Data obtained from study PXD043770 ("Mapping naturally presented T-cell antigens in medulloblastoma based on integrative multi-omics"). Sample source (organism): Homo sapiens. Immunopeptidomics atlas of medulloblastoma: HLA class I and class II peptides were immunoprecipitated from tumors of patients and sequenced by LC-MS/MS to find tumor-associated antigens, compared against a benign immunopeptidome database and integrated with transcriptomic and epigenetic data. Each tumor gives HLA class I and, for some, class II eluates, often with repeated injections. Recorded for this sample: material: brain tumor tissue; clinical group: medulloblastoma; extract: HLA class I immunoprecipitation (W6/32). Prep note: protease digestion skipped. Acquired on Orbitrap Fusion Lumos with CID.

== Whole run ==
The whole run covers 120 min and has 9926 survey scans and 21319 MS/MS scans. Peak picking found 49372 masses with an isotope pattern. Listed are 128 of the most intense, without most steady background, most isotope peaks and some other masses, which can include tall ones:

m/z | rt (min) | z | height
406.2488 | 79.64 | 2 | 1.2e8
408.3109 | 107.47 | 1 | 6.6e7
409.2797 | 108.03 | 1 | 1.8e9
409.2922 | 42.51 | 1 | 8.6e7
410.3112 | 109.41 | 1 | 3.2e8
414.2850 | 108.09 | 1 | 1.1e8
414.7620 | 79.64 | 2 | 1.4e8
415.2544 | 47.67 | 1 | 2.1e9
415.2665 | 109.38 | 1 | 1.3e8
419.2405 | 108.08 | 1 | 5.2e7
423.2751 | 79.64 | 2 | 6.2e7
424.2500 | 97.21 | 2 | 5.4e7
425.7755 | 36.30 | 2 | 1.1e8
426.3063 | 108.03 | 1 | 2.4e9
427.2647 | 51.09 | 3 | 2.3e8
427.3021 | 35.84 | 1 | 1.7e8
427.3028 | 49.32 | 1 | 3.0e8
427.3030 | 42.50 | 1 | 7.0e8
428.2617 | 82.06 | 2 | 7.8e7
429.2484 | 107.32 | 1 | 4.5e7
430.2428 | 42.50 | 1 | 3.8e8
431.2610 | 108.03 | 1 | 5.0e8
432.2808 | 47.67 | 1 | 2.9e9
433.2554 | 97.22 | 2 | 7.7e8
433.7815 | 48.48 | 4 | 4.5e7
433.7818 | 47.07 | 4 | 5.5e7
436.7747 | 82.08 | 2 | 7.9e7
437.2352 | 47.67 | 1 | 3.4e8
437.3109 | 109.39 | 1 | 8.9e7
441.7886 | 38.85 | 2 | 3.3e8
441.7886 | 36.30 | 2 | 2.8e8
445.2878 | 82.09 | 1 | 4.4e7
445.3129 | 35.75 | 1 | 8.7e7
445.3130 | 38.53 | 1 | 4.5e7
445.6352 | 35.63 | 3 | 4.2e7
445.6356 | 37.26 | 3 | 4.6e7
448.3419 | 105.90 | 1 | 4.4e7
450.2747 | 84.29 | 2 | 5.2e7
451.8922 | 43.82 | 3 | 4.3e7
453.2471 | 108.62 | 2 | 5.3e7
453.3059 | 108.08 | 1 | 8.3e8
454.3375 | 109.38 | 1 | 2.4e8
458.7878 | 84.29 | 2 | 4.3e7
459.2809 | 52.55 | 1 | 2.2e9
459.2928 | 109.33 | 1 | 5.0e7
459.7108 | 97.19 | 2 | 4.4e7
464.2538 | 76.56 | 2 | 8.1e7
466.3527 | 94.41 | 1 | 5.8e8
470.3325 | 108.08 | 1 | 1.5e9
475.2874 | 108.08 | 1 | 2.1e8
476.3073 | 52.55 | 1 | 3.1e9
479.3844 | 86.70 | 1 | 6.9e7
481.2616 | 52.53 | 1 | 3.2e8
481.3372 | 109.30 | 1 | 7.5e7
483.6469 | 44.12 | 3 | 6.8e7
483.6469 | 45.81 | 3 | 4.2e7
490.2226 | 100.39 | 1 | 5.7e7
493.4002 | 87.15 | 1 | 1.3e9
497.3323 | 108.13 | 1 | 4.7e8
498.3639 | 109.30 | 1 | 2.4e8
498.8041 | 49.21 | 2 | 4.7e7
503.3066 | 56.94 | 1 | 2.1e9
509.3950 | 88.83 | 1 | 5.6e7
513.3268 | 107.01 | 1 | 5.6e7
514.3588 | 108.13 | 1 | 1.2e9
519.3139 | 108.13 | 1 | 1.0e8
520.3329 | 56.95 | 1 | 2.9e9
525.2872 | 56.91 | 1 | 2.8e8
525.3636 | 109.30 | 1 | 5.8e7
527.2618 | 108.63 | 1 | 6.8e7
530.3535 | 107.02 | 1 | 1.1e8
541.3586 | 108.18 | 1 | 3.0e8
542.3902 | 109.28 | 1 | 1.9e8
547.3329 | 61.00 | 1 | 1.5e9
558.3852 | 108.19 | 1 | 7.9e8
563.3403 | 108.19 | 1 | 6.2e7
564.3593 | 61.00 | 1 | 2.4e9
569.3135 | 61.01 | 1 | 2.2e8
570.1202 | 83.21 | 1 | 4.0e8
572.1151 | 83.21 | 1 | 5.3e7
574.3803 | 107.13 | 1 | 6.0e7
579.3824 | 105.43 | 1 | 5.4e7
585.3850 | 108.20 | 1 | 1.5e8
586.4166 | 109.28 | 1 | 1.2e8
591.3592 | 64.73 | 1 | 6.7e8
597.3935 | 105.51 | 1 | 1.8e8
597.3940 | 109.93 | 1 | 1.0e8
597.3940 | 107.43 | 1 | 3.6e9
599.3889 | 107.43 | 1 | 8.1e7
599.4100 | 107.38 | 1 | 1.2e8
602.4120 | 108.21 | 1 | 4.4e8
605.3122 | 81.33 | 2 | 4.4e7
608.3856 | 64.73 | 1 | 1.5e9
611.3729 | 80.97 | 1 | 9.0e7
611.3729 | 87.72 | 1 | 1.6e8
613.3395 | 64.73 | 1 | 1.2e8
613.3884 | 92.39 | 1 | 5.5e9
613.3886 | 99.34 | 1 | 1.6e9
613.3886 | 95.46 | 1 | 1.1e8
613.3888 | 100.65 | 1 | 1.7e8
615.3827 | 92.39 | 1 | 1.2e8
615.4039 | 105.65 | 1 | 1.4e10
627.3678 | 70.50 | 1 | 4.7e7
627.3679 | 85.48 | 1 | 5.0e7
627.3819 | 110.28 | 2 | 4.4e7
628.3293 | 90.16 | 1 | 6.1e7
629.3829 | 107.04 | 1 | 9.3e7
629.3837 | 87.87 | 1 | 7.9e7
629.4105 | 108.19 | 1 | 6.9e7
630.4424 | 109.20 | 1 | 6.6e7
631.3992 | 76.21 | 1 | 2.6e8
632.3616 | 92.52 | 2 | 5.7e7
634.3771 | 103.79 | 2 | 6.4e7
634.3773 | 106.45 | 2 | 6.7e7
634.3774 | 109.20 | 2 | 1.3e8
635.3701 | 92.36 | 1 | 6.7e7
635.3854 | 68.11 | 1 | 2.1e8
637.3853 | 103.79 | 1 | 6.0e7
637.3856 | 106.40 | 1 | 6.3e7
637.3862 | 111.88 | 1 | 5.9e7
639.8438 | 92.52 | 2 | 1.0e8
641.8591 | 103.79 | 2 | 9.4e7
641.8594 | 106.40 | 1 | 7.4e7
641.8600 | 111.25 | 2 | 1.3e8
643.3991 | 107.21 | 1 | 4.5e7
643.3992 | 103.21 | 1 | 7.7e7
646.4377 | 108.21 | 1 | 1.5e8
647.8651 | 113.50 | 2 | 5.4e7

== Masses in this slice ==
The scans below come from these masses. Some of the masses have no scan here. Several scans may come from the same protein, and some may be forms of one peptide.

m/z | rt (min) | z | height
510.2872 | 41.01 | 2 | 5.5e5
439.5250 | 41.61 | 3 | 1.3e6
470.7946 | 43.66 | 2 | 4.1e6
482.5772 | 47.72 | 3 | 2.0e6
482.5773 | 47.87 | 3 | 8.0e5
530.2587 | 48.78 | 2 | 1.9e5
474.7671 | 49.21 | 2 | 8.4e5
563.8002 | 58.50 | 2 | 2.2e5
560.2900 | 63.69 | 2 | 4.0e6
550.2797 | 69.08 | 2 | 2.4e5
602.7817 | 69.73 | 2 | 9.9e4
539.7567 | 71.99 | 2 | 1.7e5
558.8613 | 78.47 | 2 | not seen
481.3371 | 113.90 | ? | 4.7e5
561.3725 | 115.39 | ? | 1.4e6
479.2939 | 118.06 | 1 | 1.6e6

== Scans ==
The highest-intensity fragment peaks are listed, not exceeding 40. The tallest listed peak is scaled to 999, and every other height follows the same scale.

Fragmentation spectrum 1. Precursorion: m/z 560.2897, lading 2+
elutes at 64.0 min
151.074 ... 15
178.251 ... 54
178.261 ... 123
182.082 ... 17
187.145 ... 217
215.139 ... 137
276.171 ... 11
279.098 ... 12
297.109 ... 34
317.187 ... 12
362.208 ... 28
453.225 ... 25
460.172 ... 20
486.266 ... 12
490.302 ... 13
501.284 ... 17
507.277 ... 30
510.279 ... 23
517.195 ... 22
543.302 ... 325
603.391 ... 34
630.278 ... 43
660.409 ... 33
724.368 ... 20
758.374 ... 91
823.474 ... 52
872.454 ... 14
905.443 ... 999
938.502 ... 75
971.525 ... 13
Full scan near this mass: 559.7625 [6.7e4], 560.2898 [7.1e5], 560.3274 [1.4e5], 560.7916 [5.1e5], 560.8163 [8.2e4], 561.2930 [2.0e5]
Call: TLFKIGYDY
Conf.: secure, 99%
From: Long-chain-fatty-acid--CoA ligase 4 (ACSL4, O60488)
Peak assignments:
m/z 182.082: y1
m/z 187.145: a2
m/z 215.139: b2
m/z 276.171: int FK
m/z 279.098: y2-18
m/z 297.109: y2
m/z 362.208: b3
m/z 453.225: y7^2
m/z 460.172: y3
m/z 490.302: b4
m/z 517.195: y4
m/z 603.391: b5
m/z 630.278: y5
m/z 660.409: b6
m/z 758.374: y6
m/z 823.474: b7
m/z 905.443: y7
m/z 938.502: b8

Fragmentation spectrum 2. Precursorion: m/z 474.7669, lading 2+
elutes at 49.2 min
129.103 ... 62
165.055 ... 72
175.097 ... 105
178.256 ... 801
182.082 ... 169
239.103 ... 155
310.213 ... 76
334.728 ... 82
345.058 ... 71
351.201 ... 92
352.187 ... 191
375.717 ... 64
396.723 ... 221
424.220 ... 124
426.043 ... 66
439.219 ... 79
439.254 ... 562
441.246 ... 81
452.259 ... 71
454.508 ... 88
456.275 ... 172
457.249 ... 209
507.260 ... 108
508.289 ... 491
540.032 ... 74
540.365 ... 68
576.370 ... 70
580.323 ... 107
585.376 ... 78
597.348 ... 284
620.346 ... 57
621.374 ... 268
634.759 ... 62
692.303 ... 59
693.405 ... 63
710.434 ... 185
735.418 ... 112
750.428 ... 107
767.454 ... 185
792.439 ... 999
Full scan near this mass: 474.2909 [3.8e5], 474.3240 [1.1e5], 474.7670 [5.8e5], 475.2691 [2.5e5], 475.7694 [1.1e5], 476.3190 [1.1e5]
Call: GVGNLRLGY
Conf.: secure, 99%
From: Transcription elongation factor SPT5 (SUPT5H, O00267)
Peak assignments:
m/z 129.103: a2
m/z 182.082: y1
m/z 239.103: y2
m/z 352.187: y3
m/z 375.717: b8-17^2
m/z 396.723: y7^2
m/z 424.220: b5-17
m/z 441.246: b5
m/z 508.289: y4
m/z 580.323: b6-17
m/z 597.348: b6
m/z 621.374: y5
m/z 693.405: b7-17
m/z 710.434: b7
m/z 735.418: y6
m/z 750.428: b8-17
m/z 767.454: b8
m/z 792.439: y7

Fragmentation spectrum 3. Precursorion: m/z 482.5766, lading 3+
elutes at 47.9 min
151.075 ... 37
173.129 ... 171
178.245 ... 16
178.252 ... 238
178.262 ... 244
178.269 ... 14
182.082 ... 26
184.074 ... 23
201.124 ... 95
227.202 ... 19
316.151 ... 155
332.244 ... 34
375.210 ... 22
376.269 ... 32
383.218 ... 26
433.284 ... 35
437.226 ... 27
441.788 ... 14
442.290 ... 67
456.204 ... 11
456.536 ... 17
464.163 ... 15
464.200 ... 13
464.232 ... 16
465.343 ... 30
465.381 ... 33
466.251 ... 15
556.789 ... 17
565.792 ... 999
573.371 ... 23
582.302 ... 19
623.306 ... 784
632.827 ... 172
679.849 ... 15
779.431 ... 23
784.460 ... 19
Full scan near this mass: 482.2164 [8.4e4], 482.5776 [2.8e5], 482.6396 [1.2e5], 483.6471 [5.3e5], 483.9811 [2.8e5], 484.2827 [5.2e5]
Call: SLDPRFRQYTY
Conf.: secure, 99%
From: NAD(+) hydrolase SARM1 (SARM1, Q6SZW1)
Peak assignments:
m/z 173.129: a2
m/z 182.082: y1
m/z 201.124: b2
m/z 316.151: b3
m/z 556.789: y8-18^2
m/z 565.792: y8^2
m/z 582.302: b9^2
m/z 623.306: y9^2
m/z 632.827: b10^2
m/z 679.849: y10^2

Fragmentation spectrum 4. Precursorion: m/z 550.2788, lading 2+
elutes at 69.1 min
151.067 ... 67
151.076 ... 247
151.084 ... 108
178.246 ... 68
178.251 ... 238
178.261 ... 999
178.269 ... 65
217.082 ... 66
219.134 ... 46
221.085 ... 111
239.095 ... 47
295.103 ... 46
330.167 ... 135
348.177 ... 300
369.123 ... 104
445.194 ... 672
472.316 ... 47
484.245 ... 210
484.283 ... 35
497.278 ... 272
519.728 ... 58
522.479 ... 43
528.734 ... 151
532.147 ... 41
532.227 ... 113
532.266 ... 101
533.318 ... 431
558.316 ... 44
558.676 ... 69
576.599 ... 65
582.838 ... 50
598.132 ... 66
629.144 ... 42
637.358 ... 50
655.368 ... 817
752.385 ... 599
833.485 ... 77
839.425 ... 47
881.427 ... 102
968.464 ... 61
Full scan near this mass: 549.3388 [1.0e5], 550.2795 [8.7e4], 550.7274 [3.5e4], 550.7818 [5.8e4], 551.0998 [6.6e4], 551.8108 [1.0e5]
Call: SELDPPIESL
Conf.: secure, 99%
From: Ras and Rab interactor 2 (RIN2, Q8WYP3)
Peak assignments:
m/z 217.082: b2
m/z 219.134: y2
m/z 330.167: b3
m/z 348.177: y3
m/z 445.194: b4
m/z 558.316: y5
m/z 637.358: y6-18
m/z 655.368: y6
m/z 752.385: b7
m/z 881.427: b8
m/z 968.464: b9

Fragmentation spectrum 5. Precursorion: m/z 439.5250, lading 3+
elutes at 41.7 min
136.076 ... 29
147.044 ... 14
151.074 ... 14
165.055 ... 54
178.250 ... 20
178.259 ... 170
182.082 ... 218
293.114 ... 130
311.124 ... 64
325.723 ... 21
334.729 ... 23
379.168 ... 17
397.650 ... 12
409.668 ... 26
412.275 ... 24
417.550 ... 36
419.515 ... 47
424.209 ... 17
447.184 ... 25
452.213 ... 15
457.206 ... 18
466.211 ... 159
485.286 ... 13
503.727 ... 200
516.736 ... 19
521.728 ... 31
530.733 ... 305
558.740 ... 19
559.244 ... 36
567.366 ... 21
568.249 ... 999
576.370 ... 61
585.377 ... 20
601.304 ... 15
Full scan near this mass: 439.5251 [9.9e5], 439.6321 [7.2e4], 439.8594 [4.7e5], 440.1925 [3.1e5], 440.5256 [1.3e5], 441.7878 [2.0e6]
Call: no reliable match

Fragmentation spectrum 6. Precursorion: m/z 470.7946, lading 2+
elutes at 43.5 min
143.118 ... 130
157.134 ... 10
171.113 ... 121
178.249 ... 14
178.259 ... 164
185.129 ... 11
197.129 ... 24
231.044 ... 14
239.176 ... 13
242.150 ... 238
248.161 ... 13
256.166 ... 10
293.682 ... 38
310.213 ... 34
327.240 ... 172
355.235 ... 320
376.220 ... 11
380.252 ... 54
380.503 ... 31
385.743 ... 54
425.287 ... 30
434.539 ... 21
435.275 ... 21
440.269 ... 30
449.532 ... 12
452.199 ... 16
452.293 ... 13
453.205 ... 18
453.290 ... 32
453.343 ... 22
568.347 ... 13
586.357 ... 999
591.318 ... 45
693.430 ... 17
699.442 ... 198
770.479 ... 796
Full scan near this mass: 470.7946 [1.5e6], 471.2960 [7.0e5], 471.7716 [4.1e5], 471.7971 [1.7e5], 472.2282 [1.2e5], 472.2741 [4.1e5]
Call: AVALPLQTK
Conf.: secure, 99%
From: Pleiotropic regulator 1 (PLRG1, O43660)
Peak assignments:
m/z 143.118: a2
m/z 157.134: int AL-28
m/z 171.113: b2
m/z 185.129: int AL
m/z 242.150: b3
m/z 248.161: y2
m/z 293.682: y5^2
m/z 327.240: a4
m/z 355.235: b4
m/z 376.220: y3
m/z 385.743: y7^2
m/z 435.275: y8^2
m/z 568.347: y5-18
m/z 586.357: y5
m/z 693.430: b7
m/z 699.442: y6
m/z 770.479: y7

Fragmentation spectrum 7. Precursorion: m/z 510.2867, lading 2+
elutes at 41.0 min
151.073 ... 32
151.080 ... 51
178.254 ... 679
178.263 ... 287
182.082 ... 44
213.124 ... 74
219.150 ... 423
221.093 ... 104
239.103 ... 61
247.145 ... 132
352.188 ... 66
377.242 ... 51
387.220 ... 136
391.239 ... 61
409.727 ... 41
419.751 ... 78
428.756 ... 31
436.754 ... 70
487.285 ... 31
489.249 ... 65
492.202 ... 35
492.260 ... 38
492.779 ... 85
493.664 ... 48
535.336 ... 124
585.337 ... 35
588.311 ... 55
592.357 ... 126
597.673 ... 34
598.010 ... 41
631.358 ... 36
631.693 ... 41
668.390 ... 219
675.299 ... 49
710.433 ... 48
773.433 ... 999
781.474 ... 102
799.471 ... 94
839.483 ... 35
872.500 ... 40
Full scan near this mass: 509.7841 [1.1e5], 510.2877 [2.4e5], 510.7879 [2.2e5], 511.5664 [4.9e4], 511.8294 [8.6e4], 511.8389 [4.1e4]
Call: FVGKVHIGY
Conf.: secure, 99%
From: GTP cyclohydrolase 1 (GCH1, P30793)
Peak assignments:
m/z 182.082: y1
m/z 219.150: a2
m/z 221.093: y2-18
m/z 239.103: y2
m/z 247.145: b2
m/z 352.188: y3
m/z 387.220: y7^2
m/z 391.239: b7^2
m/z 419.751: b8^2
m/z 436.754: y8^2
m/z 489.249: y4
m/z 588.311: y5
m/z 668.390: b6
m/z 773.433: y7
m/z 781.474: b7
m/z 872.500: y8

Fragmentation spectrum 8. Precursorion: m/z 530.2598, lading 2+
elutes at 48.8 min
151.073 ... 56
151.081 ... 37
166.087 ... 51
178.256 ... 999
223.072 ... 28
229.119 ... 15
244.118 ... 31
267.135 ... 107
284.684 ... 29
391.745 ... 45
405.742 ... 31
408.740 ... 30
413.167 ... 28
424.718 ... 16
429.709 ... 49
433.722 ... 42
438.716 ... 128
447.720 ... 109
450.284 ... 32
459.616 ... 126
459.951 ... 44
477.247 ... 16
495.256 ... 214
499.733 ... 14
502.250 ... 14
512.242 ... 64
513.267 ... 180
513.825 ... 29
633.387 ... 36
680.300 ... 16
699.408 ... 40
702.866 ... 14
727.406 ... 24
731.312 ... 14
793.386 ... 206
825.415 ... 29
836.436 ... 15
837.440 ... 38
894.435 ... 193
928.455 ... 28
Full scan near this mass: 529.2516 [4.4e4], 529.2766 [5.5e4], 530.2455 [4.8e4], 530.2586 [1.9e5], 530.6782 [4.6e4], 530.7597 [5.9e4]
Call: FSDRSSLTF
Conf.: secure, 98%
From: Zinc finger protein 160 (ZNF160, Q9HCG1)
Peak assignments:
m/z 166.087: y1
m/z 267.135: y2
m/z 438.716: b8-18^2
m/z 447.720: b8^2
m/z 680.300: b6
m/z 793.386: b7
m/z 825.415: y7
m/z 894.435: b8

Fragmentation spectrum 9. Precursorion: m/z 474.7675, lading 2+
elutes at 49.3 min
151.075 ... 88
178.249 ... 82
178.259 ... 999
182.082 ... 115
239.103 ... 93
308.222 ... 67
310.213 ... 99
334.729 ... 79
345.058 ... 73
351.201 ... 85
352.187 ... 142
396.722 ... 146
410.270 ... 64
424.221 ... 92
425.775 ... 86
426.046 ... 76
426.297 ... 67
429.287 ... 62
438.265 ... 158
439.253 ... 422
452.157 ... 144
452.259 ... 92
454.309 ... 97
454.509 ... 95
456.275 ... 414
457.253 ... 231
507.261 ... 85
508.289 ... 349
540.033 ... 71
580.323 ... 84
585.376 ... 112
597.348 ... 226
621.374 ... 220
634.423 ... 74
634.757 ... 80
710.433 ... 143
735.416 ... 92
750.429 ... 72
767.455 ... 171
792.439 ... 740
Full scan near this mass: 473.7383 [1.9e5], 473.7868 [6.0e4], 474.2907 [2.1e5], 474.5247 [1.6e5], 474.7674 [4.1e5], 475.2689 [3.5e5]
The same precursor as scan 2 and at about the same time. Shared peaks include scan 2's y1, y2, y3, y4, y5, y6, y7 and y7^2.
Call: GVGNLRLGY
Conf.: secure, 99%
From: Transcription elongation factor SPT5 (SUPT5H, O00267)
Peak assignments:
m/z 182.082: y1
m/z 239.103: y2
m/z 352.187: y3
m/z 396.722: y7^2
m/z 424.221: b5-17
m/z 508.289: y4
m/z 580.323: b6-17
m/z 597.348: b6
m/z 621.374: y5
m/z 710.433: b7
m/z 735.416: y6
m/z 750.429: b8-17
m/z 767.455: b8
m/z 792.439: y7

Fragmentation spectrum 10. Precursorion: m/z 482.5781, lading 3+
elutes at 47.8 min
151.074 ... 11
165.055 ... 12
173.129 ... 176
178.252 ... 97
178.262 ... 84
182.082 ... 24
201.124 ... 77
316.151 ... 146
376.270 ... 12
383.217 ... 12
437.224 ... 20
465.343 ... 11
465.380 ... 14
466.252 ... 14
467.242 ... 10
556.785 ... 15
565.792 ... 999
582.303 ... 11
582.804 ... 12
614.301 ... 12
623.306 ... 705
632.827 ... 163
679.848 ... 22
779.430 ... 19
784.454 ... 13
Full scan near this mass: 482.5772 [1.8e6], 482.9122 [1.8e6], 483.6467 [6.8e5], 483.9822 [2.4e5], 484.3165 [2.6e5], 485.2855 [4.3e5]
The same precursor as scan 3 and at about the same time. Recurring here: scan 3's b2, b3, b9^2, b10^2, y1, y8^2, y9^2 and y10^2.
Call: SLDPRFRQYTY
Conf.: secure, 99%
From: NAD(+) hydrolase SARM1 (SARM1, Q6SZW1)
Peak assignments:
m/z 173.129: a2
m/z 182.082: y1
m/z 201.124: b2
m/z 316.151: b3
m/z 556.785: y8-18^2
m/z 565.792: y8^2
m/z 582.303: b9^2
m/z 582.804: b9^2+i
m/z 614.301: y9-18^2
m/z 623.306: y9^2
m/z 632.827: b10^2
m/z 679.848: y10^2

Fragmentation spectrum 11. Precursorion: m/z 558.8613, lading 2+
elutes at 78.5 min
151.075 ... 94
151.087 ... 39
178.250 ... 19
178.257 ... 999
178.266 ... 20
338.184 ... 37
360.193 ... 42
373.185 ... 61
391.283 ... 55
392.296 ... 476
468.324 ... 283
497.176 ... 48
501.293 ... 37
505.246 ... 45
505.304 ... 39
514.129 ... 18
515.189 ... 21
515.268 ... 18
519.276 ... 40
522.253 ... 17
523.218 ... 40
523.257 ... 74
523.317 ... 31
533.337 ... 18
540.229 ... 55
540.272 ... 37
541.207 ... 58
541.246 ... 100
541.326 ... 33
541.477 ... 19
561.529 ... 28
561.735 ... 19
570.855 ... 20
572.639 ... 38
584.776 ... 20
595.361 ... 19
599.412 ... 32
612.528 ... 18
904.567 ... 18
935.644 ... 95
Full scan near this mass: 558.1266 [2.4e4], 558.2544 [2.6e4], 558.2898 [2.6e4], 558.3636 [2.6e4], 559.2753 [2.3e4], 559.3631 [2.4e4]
Call: VLLQLVLRY
Conf.: probable, 85%
From: FHF complex subunit HOOK-interacting protein 1B (FHIP1B, Q8N612)
Peak assignments:
m/z 338.184: y2
m/z 468.324: b8^2
m/z 904.567: y7
m/z 935.644: b8

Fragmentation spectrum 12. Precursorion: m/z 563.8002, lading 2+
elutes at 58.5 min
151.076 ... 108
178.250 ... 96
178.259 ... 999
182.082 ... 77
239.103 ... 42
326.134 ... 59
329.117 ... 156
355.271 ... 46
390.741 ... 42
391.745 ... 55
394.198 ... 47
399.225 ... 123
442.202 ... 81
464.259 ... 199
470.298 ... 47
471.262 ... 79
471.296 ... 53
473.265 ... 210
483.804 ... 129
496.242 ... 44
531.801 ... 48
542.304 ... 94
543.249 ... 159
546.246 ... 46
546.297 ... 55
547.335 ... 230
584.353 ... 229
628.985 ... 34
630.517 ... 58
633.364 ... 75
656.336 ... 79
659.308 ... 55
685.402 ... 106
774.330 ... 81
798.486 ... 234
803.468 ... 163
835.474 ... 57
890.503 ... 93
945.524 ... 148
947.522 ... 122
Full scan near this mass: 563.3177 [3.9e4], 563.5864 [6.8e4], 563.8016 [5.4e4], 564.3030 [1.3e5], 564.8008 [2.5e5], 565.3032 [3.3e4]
Call: RSNILTLM[Oxidation]Y
Conf.: secure, 99%
From: Transportin-1 (TNPO1, Q92973)
Peak assignments:
m/z 182.082: y1
m/z 329.117: y2
m/z 390.741: b7-18^2
m/z 442.202: y3
m/z 464.259: b8-18^2
m/z 473.265: b8^2
m/z 531.801: p-64^2
m/z 543.249: y4
m/z 584.353: b5
m/z 656.336: y5
m/z 685.402: b6
m/z 798.486: b7
m/z 945.524: b8

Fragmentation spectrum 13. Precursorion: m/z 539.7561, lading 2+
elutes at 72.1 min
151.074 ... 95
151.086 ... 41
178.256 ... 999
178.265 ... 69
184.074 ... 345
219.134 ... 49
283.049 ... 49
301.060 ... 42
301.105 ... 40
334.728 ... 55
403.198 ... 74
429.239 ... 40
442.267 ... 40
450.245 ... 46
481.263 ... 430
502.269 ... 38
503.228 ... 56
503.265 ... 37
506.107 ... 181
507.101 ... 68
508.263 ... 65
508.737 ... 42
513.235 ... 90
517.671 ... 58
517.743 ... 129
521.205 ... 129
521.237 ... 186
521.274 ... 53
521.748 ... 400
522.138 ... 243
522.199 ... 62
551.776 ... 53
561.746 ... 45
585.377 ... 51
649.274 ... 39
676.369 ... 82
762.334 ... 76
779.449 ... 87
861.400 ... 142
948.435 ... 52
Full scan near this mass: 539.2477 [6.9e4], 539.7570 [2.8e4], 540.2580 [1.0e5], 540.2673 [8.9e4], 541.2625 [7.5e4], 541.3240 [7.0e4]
Call: unassigned

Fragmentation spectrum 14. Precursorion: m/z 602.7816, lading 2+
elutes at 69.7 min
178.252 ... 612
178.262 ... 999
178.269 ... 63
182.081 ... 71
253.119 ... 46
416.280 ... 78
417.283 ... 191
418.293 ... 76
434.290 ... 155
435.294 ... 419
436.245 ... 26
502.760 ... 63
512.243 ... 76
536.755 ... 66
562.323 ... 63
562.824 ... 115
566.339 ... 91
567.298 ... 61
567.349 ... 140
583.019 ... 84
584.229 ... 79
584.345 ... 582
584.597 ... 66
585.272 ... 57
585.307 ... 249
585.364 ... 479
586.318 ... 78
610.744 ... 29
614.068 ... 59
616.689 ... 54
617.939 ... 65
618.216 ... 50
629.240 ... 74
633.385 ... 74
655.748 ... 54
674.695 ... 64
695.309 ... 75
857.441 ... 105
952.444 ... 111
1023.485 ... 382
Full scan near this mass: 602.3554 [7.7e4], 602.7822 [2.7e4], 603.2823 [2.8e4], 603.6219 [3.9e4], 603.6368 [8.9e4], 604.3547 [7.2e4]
Call: YVGDLM[Oxidation]GSLAY
Conf.: probable, 90%
From: 7-dehydrocholesterol reductase (DHCR7, Q9UBM7)
Peak assignments:
m/z 182.081: y1
m/z 253.119: y2
m/z 695.309: b6
m/z 952.444: b9
m/z 1023.485: b10

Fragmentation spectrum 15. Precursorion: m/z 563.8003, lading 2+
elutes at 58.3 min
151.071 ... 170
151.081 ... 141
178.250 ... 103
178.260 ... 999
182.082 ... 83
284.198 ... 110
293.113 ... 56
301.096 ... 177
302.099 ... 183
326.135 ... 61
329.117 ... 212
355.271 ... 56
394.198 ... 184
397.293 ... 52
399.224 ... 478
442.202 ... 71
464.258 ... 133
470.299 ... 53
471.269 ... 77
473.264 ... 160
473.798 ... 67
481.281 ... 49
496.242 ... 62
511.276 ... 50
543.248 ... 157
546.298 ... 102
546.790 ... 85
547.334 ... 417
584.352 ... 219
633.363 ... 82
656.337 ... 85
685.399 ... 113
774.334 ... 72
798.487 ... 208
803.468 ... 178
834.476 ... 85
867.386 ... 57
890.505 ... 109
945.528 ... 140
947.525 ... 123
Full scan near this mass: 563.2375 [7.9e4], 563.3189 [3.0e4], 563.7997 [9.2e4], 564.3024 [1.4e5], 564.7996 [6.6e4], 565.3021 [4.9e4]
The same precursor as scan 12 and at about the same time. Shared peaks include that scan's b7, b8, b8^2, y1, y2, y3, y4 and y5.
Call: RSNILTLM[Oxidation]Y
Conf.: secure, 99%
From: Transportin-1 (TNPO1, Q92973)
Peak assignments:
m/z 182.082: y1
m/z 329.117: y2
m/z 442.202: y3
m/z 464.258: b8-18^2
m/z 471.269: b4
m/z 473.264: b8^2
m/z 543.248: y4
m/z 584.352: b5
m/z 656.337: y5
m/z 685.399: b6
m/z 798.487: b7
m/z 945.528: b8

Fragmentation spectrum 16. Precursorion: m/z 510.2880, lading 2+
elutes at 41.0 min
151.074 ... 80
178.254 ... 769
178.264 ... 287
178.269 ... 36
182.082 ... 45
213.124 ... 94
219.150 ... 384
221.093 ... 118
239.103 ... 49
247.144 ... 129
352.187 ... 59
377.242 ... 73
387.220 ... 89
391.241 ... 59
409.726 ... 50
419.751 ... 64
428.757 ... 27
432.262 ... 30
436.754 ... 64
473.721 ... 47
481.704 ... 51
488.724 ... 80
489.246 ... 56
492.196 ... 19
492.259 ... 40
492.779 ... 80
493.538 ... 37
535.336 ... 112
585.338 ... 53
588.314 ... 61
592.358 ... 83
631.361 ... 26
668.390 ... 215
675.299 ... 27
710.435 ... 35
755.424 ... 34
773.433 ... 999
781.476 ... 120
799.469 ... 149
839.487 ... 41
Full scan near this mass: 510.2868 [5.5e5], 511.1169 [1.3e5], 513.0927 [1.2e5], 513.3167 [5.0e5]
Same precursor as scan 7 and at about the same time. Shared peaks include that scan's y1, y2, y3, y4, y5, y7, y7^2 and y8^2.
Call: FVGKVHIGY
Conf.: secure, 99%
From: GTP cyclohydrolase 1 (GCH1, P30793)
Peak assignments:
m/z 182.082: y1
m/z 219.150: a2
m/z 221.093: y2-18
m/z 239.103: y2
m/z 247.144: b2
m/z 352.187: y3
m/z 387.220: y7^2
m/z 391.241: b7^2
m/z 419.751: b8^2
m/z 432.262: b4
m/z 436.754: y8^2
m/z 489.246: y4
m/z 588.314: y5
m/z 668.390: b6
m/z 773.433: y7
m/z 781.476: b7

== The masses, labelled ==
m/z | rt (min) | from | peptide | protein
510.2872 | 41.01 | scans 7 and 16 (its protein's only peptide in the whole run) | FVGKVHIGY | GCH1 (rests on one peptide)
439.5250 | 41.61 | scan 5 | unknown | -
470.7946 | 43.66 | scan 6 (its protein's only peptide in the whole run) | AVALPLQTK | PLRG1 (rests on one peptide)
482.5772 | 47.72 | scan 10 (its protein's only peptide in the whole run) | SLDPRFRQYTY | SARM1 (rests on one peptide)
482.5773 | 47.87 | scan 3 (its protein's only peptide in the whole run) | SLDPRFRQYTY | SARM1 (rests on one peptide)
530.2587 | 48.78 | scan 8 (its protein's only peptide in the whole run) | FSDRSSLTF | ZNF160 (rests on one peptide)
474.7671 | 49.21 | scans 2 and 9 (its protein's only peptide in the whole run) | GVGNLRLGY | SUPT5H (rests on one peptide)
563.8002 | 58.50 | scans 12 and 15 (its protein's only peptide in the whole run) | RSNILTLM[Oxidation]Y | TNPO1 (rests on one peptide)
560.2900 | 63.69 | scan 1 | TLFKIGYDY | ACSL4
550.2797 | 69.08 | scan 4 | SELDPPIESL | RIN2
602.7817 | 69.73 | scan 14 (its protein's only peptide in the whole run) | YVGDLM[Oxidation]GSLAY | DHCR7 (rests on one peptide)
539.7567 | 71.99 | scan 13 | unknown | -
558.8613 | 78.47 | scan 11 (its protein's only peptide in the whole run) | VLLQLVLRY | FHIP1B (rests on one peptide)
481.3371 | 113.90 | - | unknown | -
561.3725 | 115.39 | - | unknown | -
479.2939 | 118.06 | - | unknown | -